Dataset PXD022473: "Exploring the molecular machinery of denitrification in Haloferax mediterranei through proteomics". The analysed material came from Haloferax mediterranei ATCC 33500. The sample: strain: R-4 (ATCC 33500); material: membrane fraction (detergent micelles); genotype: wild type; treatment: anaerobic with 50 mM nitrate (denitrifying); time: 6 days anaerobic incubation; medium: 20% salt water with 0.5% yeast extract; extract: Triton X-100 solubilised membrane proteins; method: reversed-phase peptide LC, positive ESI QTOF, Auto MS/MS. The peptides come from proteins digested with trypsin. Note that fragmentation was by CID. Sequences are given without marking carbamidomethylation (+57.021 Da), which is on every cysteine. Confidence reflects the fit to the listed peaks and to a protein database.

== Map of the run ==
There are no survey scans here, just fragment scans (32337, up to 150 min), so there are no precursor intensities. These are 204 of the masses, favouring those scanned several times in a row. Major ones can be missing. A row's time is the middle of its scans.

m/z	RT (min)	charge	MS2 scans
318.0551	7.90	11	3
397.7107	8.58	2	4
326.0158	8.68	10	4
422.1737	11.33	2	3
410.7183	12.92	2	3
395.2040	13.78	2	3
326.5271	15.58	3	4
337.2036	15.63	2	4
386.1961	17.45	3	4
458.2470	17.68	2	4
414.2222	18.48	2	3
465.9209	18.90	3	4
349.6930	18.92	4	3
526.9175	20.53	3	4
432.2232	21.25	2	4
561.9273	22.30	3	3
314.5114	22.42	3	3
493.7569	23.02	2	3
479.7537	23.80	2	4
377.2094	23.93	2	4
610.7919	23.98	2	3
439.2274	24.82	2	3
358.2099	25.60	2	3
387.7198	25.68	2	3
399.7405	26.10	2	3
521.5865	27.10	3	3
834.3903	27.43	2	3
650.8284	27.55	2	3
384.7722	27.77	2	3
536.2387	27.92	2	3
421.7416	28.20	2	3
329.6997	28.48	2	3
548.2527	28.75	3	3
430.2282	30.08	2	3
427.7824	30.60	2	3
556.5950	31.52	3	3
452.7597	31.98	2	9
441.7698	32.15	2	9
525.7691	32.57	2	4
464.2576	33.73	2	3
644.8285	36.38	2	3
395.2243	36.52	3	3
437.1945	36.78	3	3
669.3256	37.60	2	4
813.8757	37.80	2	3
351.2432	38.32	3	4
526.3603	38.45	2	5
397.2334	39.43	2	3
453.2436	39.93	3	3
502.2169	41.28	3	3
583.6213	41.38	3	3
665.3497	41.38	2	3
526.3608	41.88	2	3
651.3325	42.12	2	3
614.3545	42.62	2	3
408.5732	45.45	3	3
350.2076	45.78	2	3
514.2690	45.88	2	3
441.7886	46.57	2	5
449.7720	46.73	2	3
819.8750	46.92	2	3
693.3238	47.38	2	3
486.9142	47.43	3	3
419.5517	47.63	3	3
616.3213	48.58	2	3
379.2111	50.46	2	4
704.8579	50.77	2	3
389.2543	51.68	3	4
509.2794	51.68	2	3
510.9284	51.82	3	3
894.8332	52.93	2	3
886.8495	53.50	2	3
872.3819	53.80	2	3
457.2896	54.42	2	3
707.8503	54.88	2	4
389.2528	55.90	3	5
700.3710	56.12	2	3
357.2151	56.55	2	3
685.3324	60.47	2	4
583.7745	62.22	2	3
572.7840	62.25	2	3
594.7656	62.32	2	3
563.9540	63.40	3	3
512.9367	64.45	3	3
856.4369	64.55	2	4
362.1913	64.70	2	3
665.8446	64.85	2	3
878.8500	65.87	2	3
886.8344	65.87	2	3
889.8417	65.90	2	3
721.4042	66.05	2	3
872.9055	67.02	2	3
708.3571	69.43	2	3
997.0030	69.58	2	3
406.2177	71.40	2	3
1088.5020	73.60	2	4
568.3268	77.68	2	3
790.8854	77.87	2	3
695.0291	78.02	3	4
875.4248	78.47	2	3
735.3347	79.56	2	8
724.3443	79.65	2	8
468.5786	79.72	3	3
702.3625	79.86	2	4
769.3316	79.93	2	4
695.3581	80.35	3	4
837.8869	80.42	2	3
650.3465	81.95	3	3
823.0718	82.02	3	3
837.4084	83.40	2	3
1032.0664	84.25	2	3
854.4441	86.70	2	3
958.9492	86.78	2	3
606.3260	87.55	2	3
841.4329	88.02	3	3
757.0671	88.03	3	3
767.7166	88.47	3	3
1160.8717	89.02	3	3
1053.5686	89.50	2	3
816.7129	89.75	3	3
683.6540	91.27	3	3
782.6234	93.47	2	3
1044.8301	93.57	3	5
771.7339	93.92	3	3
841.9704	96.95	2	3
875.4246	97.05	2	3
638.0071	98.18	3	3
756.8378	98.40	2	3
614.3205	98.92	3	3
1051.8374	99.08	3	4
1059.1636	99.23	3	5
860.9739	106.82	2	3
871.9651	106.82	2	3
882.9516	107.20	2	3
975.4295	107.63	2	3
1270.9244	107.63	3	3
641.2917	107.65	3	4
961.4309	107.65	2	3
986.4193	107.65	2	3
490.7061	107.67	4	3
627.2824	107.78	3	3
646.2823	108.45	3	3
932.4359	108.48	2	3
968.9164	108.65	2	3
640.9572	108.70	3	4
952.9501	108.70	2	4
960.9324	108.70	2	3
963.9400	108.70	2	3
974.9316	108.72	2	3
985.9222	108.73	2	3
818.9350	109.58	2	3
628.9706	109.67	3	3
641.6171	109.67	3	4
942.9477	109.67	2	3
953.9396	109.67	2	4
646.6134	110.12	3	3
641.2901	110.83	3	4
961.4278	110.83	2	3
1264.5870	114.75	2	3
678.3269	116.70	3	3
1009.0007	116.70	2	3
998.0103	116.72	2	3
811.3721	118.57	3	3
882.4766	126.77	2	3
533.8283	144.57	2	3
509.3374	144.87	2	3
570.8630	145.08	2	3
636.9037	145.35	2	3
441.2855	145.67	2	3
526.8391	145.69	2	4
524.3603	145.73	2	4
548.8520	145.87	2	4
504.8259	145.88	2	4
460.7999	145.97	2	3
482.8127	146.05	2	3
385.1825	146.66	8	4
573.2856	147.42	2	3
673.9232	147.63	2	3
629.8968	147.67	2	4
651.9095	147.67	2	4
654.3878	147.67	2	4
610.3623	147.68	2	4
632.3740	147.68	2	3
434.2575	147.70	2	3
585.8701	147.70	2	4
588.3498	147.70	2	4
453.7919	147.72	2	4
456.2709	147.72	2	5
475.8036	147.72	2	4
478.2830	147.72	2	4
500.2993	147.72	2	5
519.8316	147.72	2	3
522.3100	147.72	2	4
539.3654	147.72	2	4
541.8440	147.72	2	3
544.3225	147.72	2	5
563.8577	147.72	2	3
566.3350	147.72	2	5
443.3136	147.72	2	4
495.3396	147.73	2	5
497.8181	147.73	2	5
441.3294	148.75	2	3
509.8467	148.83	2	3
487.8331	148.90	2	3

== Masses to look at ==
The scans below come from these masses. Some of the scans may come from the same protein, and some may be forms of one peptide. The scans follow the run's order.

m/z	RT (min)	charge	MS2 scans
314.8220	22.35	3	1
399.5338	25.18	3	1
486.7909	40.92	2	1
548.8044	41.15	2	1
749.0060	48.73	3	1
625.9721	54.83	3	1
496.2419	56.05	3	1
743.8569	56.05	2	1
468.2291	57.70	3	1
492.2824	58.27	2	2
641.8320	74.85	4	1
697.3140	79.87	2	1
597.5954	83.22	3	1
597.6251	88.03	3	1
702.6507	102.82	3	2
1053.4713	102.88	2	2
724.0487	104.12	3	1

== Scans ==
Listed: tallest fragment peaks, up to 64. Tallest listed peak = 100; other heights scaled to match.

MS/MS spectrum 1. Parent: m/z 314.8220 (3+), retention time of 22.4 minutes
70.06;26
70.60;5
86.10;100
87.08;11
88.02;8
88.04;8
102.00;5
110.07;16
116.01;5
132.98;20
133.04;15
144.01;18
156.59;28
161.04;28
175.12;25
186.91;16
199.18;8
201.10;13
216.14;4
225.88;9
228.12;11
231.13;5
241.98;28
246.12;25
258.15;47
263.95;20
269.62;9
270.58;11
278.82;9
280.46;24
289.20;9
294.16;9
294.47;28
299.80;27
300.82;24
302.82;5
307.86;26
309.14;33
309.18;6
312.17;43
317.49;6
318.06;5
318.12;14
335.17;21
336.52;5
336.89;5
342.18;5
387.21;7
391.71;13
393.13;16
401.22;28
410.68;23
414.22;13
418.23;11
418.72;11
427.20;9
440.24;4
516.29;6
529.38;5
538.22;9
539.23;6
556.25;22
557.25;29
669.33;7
Explained peaks: y1 +R 175.12 | y2 +H 312.17 | y2++ 156.59 | y3 +D 427.20 | y4 +E 556.25 | y5 +L 669.33 | y5++ 335.17 | y6++ +L 391.71 | b3 +CLL 387.21 | y4-H2O++ 269.62 | a1 133.04 | a2 246.12 | prec-NH3+++ 309.14 | Imm-L/I 86.10 | Imm-D 88.04 | Imm-H 110.07
Best match: CLLEDHR
Probability: 0.99
Close rivals: nothing close

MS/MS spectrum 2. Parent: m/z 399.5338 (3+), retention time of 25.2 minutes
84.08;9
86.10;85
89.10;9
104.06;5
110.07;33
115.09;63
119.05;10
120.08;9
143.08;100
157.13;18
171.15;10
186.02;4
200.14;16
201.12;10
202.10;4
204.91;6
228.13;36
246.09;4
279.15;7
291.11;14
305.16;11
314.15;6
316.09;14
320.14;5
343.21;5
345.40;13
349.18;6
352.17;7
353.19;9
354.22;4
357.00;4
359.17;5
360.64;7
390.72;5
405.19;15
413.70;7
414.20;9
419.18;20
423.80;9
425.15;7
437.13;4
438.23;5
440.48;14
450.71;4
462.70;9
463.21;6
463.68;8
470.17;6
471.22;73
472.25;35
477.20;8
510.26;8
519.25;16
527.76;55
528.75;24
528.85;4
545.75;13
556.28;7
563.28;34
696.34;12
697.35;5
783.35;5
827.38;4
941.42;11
Explained peaks: y3 +APR 343.21 | y4 +E 472.25 | y5++ +H 305.16 | y6 +S 696.34 | y7 +M 827.38 | y7++ 414.20 | y8 +N 941.42 | y8++ 471.22 | y9++ +L 527.76 | y9+++ 352.17 | y10++ +A 563.28 | b2 +AA 143.08 | b9++ 463.21 | y7-H2O++ 405.19 | y8-NH3++ 462.70 | y9-NH3++ 519.25 | b4-NH3 353.19 | b8-NH3++ 419.18 | a2 115.09 | internal-LN-CO 200.14 | internal-LN 228.13 | internal-LNM 359.17 | Imm-L/I 86.10 | Imm-M 104.06 | Imm-H 110.07
Best match: AALNMSHEAPR
Probability: 0.99
Close rivals: nothing close

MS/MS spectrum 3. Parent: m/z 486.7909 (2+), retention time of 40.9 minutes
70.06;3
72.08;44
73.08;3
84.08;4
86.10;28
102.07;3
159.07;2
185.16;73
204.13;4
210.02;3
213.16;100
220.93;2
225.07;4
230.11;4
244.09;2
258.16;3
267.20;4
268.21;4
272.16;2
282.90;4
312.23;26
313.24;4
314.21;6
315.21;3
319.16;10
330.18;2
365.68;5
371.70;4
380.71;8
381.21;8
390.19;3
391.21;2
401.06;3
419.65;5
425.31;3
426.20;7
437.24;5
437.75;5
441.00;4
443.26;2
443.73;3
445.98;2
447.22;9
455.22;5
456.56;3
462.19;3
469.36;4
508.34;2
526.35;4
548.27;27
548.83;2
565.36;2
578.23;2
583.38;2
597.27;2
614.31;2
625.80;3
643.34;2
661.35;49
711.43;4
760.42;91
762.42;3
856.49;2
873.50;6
Explained peaks: y3 +GDK 319.16 | y4 +A 390.19 | y5 +G 447.22 | y6 +T 548.27 | y7 +L 661.35 | y8 +V 760.42 | y8++ 380.71 | y9 +L 873.50 | b2 +VL 213.16 | b3 +V 312.23 | b4 +L 425.31 | b5 +T 526.35 | b6 +G 583.38 | b8 +AG 711.43 | y7-H2O 643.34 | y8-H2O++ 371.70 | y9-NH3 856.49 | b5-H2O 508.34 | b6-H2O 565.36 | a2 185.16 | internal-AGD 244.09 | internal-LTG 272.16 | internal-VLT 314.21 | Imm-V 72.08 | Imm-L/I 86.10 | Imm-V isotope 73.08
Best match: VLVLTGAGDK
Probability: 0.99
Close rivals: nothing close

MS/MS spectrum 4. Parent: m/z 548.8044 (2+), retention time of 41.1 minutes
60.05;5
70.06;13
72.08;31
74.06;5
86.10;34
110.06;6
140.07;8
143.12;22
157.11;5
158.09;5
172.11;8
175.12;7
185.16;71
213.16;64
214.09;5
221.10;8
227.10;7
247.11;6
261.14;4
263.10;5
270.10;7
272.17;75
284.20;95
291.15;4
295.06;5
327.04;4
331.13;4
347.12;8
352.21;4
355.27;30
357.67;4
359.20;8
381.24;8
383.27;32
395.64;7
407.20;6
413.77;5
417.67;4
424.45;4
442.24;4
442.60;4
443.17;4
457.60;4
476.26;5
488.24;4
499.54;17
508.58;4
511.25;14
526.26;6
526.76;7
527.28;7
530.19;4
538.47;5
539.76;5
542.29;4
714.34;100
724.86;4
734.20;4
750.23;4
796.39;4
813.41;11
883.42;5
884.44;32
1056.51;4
Explained peaks: y1 +R 175.12 | y2 +P 272.17 | y6 714.34 | y6++ 357.67 | y7 +V 813.41 | y7++ 407.20 | y8 +A 884.44 | b2 +VI 213.16 | b3 +A 284.20 | b4 +V 383.27 | y1-H2O 157.11 | y1-NH3 158.09 | y7-NH3 796.39 | a2 185.16 | a4 355.27 | Imm-P 70.06 | Imm-V 72.08 | Imm-T 74.06 | Imm-L/I 86.10
Best match: VIAVPTEDPR
Probability: 0.99
Close rivals: nothing close

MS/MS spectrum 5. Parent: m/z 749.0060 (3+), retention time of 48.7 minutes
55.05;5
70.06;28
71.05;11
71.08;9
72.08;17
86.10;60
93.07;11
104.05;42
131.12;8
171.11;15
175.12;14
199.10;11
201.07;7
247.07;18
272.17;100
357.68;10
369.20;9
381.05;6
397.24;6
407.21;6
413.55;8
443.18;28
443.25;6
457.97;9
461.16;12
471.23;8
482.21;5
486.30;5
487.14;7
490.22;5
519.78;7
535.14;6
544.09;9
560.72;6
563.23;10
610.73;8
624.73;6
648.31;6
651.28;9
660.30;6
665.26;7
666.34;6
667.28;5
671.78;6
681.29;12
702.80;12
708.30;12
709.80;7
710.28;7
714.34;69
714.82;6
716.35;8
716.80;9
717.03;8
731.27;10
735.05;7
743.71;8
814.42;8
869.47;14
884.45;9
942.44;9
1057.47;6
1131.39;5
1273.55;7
Relative to scan 4, the neutral mass is about 1148.40 Da heavier. Shared peaks include that scan's y1, y2, y6, y6++, y7++ and y8.
Explained peaks: y1 +R 175.12 | y2 +P 272.17 | y6 714.34 | y6++ 357.68 | y7++ +V 407.21 | y8 +A 884.45 | y17++ 942.44 | y19++ +DD 1057.47 | b2 +MD 247.07 | b11++ 624.73 | b12++ +I 681.29 | b13++ +A 716.80 | b10-H2O 1131.39 | b13-NH3++ 708.30 | internal-AV 171.11 | internal-PTED 443.18 | Imm-P 70.06 | Imm-V 72.08 | Imm-L/I 86.10 | Imm-M 104.05
Best match: MDDDGEQDDKVIAVPTEDPR
Probability: 0.90
Close rivals: nothing close

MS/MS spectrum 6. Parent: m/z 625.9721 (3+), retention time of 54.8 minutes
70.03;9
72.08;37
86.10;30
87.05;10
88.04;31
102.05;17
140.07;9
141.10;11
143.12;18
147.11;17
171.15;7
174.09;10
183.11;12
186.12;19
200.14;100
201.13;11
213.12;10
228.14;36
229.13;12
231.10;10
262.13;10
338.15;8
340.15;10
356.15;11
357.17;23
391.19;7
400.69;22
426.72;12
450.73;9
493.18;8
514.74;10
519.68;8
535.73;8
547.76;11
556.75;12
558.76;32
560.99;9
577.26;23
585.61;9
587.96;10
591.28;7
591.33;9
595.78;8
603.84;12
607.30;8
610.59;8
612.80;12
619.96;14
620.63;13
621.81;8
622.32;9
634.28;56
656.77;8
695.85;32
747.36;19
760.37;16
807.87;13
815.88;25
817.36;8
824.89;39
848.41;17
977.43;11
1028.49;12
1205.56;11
Explained peaks: y1 +K 147.11 | y2 +D 262.13 | y3 +E 391.19 | y4 +W 577.26 | y5 +G 634.28 | y6 +L 747.36 | y7 +T 848.41 | y10 +EVE 1205.56 | y12++ +GK 695.85 | y13++ +E 760.37 | y14++ +E 824.89 | b2 +NL 228.14 | b3 +E 357.17 | b7++ 400.69 | b9 +VE 1028.49 | b9++ 514.74 | b11++ +TL 621.81 | b14++ +GWE 807.87 | y14-H2O++ 815.88 | b3-NH3 340.15 | b10-NH3++ 556.75 | b11-H2O++ 612.80 | a2 200.14 | prec-H2O+++ 619.96 | internal-GK 186.12 | internal-ET 231.10 | Imm-V 72.08 | Imm-L/I 86.10 | Imm-D 88.04 | Imm-E 102.05
Best match: NLEEGKEVETLGWEDK
Probability: 0.99
Close rivals: nothing close

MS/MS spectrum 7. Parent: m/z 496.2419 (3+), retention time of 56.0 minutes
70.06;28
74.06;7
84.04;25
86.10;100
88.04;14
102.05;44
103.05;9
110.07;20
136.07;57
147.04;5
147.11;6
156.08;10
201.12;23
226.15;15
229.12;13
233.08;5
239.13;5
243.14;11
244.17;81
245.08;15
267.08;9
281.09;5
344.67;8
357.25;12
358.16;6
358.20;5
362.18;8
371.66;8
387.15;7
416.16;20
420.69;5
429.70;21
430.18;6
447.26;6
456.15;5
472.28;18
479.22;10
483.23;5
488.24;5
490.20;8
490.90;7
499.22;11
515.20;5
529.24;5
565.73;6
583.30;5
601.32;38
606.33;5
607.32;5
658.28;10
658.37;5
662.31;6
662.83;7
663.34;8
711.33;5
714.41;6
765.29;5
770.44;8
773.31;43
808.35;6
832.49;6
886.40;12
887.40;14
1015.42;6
Explained peaks: y1 +K 147.11 | y2 +P 244.17 | y3 +I 357.25 | y4 +D 472.28 | y5 +E 601.32 | y6 +L 714.41 | y11++ 662.31 | b3 +YDH 416.16 | b4 +I 529.24 | b5 +E 658.28 | b6 +D 773.31 | b6++ 387.15 | b7 +L 886.40 | b8 +E 1015.42 | b9++ +D 565.73 | y2-H2O 226.15 | b8-H2O++ 499.22 | internal-DL-CO 201.12 | internal-DL 229.12 | internal-ED 245.08 | Imm-P 70.06 | Imm-E-H2O 84.04 | Imm-L/I 86.10 | Imm-D 88.04 | Imm-E 102.05 | Imm-H 110.07 | Imm-Y 136.07
Best match: YDHIEDLEDIPK
Probability: 0.99
Close rivals: nothing close

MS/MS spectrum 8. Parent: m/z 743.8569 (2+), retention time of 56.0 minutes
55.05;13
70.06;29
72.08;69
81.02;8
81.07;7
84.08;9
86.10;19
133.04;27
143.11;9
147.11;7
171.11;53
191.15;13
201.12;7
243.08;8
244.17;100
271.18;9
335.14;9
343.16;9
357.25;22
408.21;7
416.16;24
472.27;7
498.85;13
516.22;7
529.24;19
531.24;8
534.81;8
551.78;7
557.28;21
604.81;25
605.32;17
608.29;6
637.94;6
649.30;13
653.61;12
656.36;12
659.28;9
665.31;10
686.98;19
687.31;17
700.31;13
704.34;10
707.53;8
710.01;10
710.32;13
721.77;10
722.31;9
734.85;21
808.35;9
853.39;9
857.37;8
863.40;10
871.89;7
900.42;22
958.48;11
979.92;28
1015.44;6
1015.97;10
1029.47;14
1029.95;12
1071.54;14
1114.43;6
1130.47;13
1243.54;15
The same neutral mass as scan 7, in a different charge state and at about the same time. Shared peaks include scan 7's b3, b4, b8, y1, y2, y3 and y4.
Explained peaks: y1 +K 147.11 | y2 +P 244.17 | y3 +I 357.25 | y4 +D 472.27 | y8 958.48 | y9 +I 1071.54 | y10++ +H 604.81 | b3 +YDH 416.16 | b4 +I 529.24 | b8 1015.44 | b9 +D 1130.47 | b10 +I 1243.54 | prec-H2O++ 734.85 | Imm-P 70.06 | Imm-L/I 86.10
Best match: YDHIEDLEDIPK
Probability: 0.99
Close rivals: nothing close

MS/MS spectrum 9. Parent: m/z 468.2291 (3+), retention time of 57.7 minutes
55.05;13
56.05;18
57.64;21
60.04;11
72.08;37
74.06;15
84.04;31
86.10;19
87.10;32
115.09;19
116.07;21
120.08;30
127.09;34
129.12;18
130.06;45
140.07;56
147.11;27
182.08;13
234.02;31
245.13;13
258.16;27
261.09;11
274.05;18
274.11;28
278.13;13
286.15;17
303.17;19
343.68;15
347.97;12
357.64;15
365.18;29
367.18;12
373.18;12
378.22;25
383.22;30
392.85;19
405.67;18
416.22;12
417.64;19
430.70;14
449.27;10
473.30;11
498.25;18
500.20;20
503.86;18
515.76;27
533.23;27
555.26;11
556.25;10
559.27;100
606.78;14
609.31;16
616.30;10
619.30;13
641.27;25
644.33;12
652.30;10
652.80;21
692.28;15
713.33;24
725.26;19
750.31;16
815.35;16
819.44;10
Explained peaks: y2 +QR 303.17 | y4 +HD 555.26 | y4++ 278.13 | y6 +GT 713.33 | y7++ +F 430.70 | y9++ +GL 515.76 | y10++ +S 559.27 | y11++ +W 652.30 | b2 +VW 286.15 | b3 +S 373.18 | a2 258.16 | Imm-S 60.04 | Imm-V 72.08 | Imm-T 74.06 | Imm-Q-NH3 84.04 | Imm-L/I 86.10 | Imm-F 120.08
Best match: VWSGLFGTHDQR
Probability: 0.90
Close rivals: nothing close

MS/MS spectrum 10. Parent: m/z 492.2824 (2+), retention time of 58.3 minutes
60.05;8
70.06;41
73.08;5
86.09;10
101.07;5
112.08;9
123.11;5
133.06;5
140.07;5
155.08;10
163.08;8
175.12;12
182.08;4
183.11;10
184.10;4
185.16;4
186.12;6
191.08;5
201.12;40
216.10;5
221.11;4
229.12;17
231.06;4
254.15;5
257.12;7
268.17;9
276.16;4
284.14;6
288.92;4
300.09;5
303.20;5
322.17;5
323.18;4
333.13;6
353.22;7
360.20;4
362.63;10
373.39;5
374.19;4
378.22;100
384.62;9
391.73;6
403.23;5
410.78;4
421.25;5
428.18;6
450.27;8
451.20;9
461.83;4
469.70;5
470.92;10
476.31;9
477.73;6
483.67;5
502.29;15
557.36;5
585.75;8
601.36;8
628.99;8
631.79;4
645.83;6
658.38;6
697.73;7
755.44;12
Explained peaks: y1 +R 175.12 | y3 +LD 403.23 | y4 +V 502.29 | y5 +V 601.36 | y6 +G 658.38 | y7 +P 755.44 | y7++ 378.22 | b2 +DI 229.12 | a2 201.12 | internal-PG 155.08 | internal-IPG 268.17 | Imm-P 70.06 | Imm-L/I 86.09 | Imm-R-NH3 112.08
Best match: DIPGVVLDR
Probability: 0.99
Close rivals: nothing close

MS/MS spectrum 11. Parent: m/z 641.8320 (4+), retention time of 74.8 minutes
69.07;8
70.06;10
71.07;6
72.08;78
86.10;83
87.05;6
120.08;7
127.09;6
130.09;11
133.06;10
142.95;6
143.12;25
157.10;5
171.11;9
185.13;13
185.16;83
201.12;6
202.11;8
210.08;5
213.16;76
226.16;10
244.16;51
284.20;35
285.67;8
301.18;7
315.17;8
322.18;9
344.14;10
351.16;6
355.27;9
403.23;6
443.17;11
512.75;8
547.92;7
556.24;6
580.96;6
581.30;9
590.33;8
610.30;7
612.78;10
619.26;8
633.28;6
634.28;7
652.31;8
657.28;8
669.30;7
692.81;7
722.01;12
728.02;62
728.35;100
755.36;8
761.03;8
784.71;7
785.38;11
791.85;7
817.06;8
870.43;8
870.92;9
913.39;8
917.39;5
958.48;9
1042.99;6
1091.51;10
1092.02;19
Relative to scan 4, the neutral mass is about 1467.70 Da heavier. The peaks in common include that scan's b2 and b3. Moved by the same mass, divided by the ion's charge: that scan's y6++ to 1091.51 (y18++ here).
Explained peaks: y2 +PK 244.16 | y8 958.48 | y14++ 870.43 | y17++ +TED 1042.99 | y18++ +P 1091.51 | y18+++ 728.02 | y19+++ +V 761.03 | y20+++ +A 784.71 | b2 +VI 213.16 | b3 +A 284.20 | y1-NH3 130.09 | y2-H2O 226.16 | a2 185.16 | internal-AV-CO 143.12 | internal-AV 171.11 | internal-IA 185.13 | Imm-P 70.06 | Imm-V 72.08 | Imm-L/I 86.10 | y18+++ isotope 728.35
Best match: VIAVPTEDPRYDHIEDLEDIPK
Probability: 0.85
Close rivals: nothing close

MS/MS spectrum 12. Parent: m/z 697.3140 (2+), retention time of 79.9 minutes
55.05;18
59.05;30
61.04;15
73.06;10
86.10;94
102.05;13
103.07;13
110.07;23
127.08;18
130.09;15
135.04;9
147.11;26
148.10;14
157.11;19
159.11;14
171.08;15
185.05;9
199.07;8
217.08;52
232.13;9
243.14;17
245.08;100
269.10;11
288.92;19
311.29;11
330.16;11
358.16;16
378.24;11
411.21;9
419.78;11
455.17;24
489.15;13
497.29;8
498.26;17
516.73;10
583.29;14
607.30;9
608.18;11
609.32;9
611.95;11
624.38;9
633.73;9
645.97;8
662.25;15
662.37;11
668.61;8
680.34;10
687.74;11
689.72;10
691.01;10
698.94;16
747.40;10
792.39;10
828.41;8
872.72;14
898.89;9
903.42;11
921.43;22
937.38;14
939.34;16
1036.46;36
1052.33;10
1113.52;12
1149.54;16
Explained peaks: y1 +K 147.11 | y4 +STY 498.26 | y6 +FF 792.39 | y7 +E 921.43 | y8 +D 1036.46 | y9 +I 1149.54 | b2 +DE 245.08 | b3 +I 358.16 | y1-NH3 130.09 | y7-H2O 903.42 | b4-H2O 455.17 | a2 217.08 | a3 330.16 | Imm-L/I 86.10
Best match: DEIDEFFSTYK
Probability: 0.99
Close rivals: nothing close

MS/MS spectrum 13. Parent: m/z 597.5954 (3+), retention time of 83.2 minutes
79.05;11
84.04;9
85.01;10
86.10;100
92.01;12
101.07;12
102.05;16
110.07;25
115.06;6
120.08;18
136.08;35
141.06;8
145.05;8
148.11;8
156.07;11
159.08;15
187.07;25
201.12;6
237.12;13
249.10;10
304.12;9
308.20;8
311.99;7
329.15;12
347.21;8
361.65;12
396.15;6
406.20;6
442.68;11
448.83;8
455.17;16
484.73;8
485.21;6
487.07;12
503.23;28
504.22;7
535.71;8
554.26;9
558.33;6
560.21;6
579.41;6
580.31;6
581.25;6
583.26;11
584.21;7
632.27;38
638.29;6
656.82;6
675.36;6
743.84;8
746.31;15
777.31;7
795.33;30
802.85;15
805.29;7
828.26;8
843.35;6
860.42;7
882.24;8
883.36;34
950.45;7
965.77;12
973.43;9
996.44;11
Explained peaks: y2 +FA 237.12 | y4 +EH 503.23 | y5 +E 632.27 | y6 +Y 795.33 | y12++ 746.31 | y13++ +I 802.85 | b2 +DA 187.07 | b8 883.36 | b9 +L 996.44 | y4-H2O 485.21 | y6-H2O 777.31 | a2 159.08 | internal-EEH 396.15 | internal-HAMD 455.17 | Imm-E-H2O 84.04 | Imm-L/I 86.10 | Imm-E 102.05 | Imm-H 110.07 | Imm-F 120.08 | Imm-Y 136.08
Best match: DAIEHAMDLYEEHFA
Probability: 0.99
Close rivals: nothing close

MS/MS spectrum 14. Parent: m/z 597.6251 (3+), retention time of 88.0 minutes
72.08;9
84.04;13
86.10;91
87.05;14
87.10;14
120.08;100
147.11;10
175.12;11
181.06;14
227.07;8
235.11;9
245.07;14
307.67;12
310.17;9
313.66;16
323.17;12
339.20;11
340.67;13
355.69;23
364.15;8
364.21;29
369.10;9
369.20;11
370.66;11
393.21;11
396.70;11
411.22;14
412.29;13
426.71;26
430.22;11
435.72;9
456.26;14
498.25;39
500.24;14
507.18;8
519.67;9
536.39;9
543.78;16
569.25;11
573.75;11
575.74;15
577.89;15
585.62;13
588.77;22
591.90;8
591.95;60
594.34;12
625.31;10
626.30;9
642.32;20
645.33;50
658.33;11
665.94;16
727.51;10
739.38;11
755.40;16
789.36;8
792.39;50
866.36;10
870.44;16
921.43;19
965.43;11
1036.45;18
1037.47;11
Compared with scan 12, the neutral mass is about 397.24 Da heavier. The peaks in common include scan 12's y1, y4, y6, y7 and y8. Moved by the same mass: scan 12's b2 to 642.32 (b5 here), b3 to 755.40 (b6 here).
Explained peaks: y1 +K 147.11 | y3 +TY 411.22 | y4 +S 498.25 | y5 +F 645.33 | y5++ 323.17 | y6 +F 792.39 | y6++ 396.70 | y7 +E 921.43 | y8 +D 1036.45 | b5 642.32 | b6 +I 755.40 | b7 +D 870.44 | b7++ 435.72 | b8++ +E 500.24 | y3-H2O 393.21 | b6-H2O++ 369.20 | b7-H2O++ 426.71 | prec-NH3+++ 591.95 | internal-DE-H2O 227.07 | internal-DE 245.07 | Imm-E-H2O 84.04 | Imm-L/I 86.10 | Imm-F 120.08 | Imm-L/I isotope 87.10
Best match: QLRDEIDEFFSTYK
Probability: 0.99
Close rivals: nothing close

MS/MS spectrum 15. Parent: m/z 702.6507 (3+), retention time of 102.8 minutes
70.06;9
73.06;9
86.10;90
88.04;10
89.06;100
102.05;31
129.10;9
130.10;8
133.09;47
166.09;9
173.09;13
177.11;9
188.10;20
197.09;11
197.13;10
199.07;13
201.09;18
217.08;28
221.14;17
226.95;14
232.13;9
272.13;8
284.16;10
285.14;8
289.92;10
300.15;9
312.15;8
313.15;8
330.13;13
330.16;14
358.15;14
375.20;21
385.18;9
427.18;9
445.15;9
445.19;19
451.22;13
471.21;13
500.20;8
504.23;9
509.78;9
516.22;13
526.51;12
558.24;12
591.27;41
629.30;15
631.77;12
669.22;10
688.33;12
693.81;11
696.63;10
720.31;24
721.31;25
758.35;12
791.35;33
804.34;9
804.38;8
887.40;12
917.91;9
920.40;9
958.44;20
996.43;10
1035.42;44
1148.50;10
Explained peaks: y3 +EAR 375.20 | y3++ 188.10 | y5 +SE 591.27 | y6 +E 720.31 | y7 +A 791.35 | y8 +E 920.40 | y9 +D 1035.42 | y10 +L 1148.50 | b2 +DT 217.08 | b3 +L 330.16 | b4 +D 445.19 | b5 +A 516.22 | b6 +L 629.30 | b7 +E 758.35 | b8 +E 887.40 | b9 +A 958.44 | b2-H2O 199.07 | b3-H2O 312.15 | b4-H2O 427.18 | prec-H2O+++ 696.63 | internal-EA-CO 173.09 | internal-EA 201.09 | internal-LDA 300.15 | internal-EEA 330.13 | Imm-L/I 86.10
Best match: DTLDALEEALDEAESEEAR
Probability: 0.99
Close rivals: nothing close

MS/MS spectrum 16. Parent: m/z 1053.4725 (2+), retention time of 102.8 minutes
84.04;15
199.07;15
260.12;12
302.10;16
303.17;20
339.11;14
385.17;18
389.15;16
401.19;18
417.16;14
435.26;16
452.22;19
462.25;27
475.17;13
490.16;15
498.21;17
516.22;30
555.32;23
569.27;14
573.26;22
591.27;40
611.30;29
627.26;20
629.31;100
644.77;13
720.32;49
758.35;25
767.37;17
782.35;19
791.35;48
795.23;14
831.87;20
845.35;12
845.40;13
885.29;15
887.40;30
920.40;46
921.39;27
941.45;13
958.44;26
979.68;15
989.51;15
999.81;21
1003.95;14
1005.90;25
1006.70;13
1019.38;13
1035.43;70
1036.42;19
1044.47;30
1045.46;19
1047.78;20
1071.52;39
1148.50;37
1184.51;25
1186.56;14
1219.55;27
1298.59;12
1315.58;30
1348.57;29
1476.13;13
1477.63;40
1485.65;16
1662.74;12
Same neutral mass as scan 15, at another charge and at about the same time. Shared peaks include scan 15's b8, b9, y5, y6, y7, y8, y9 and y10.
Explained peaks: y5 591.27 | y6 +E 720.32 | y7 +A 791.35 | y8 +E 920.40 | y9 +D 1035.43 | y10 +L 1148.50 | y11 +A 1219.55 | y12 +E 1348.57 | y13 +E 1477.63 | b5 516.22 | b6 +L 629.31 | b7 +E 758.35 | b8 +E 887.40 | b9 +A 958.44 | b10 +L 1071.52 | b11 +D 1186.56 | b12 +E 1315.58 | y5-H2O 573.26 | b2-H2O 199.07 | b5-H2O 498.21 | b6-H2O 611.30 | prec-H2O++ 1044.47 | internal-ESEE 475.17 | Imm-E-H2O 84.04
Best match: DTLDALEEALDEAESEEAR
Probability: 0.99
Close rivals: nothing close

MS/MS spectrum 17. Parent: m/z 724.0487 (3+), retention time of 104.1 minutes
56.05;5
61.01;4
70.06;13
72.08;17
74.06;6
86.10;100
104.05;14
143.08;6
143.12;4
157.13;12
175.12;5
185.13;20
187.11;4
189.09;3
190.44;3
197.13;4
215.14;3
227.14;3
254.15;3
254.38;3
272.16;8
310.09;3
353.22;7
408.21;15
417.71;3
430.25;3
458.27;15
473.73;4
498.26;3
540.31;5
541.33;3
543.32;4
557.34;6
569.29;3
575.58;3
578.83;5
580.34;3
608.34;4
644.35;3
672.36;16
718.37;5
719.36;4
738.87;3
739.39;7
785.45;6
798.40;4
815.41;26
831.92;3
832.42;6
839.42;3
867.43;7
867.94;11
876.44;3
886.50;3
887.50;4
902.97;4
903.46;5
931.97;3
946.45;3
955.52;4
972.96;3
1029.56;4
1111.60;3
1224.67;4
Explained peaks: y1 +R 175.12 | y7 718.37 | y8 +P 815.41 | y8++ 408.21 | y9 +M 946.45 | y9++ 473.73 | b2 +AL 185.13 | b11 1111.60 | b12 +I 1224.67 | y8-NH3 798.40 | a2 157.13 | internal-SV 187.11 | Imm-P 70.06 | Imm-V 72.08 | Imm-T 74.06 | Imm-L/I 86.10 | Imm-M 104.05
Best match: ALLGQTEIDLGIMPGWGGSVR
Probability: 0.90
Close rivals: nothing close

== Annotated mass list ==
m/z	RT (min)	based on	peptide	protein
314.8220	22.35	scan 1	CLLEDHR	NAD(P)/FAD-dependent oxidoreductase (M0IWL1)
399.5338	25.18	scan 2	AALNMSHEAPR	paaG
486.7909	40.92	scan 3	VLVLTGAGDK	paaG
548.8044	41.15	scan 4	VIAVPTEDPR	ppa
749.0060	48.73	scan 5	MDDDGEQDDKVIAVPTEDPR	ppa
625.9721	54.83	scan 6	NLEEGKEVETLGWEDK	ppa
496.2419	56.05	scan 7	YDHIEDLEDIPK	ppa
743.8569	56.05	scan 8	YDHIEDLEDIPK	ppa
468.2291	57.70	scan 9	VWSGLFGTHDQR	paaG
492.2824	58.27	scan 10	DIPGVVLDR	ppa
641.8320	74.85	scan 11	VIAVPTEDPRYDHIEDLEDIPK	ppa
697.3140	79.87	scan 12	DEIDEFFSTYK	ppa
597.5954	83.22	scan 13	DAIEHAMDLYEEHFA	ppa
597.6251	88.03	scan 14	QLRDEIDEFFSTYK	ppa
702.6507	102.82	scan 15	DTLDALEEALDEAESEEAR	paaG
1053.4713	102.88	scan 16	DTLDALEEALDEAESEEAR	paaG
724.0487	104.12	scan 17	ALLGQTEIDLGIMPGWGGSVR	paaG

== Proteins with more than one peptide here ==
- Scans 2, 3, 9, 15, 16 and 17: 5 peptides of Enoyl-CoA hydratase (paaG, I3R4L1). These scans cover residues 31-59, 127-147, 211-221 and 231-242 of its 257 residues.
- Scans 4, 5, 6, 7, 8, 10, 11, 12, 13 and 14: 9 peptides of Inorganic pyrophosphatase (ppa, I3R2F0). These scans cover residues 37-45, 97-158 and 163-177 of its 177 residues.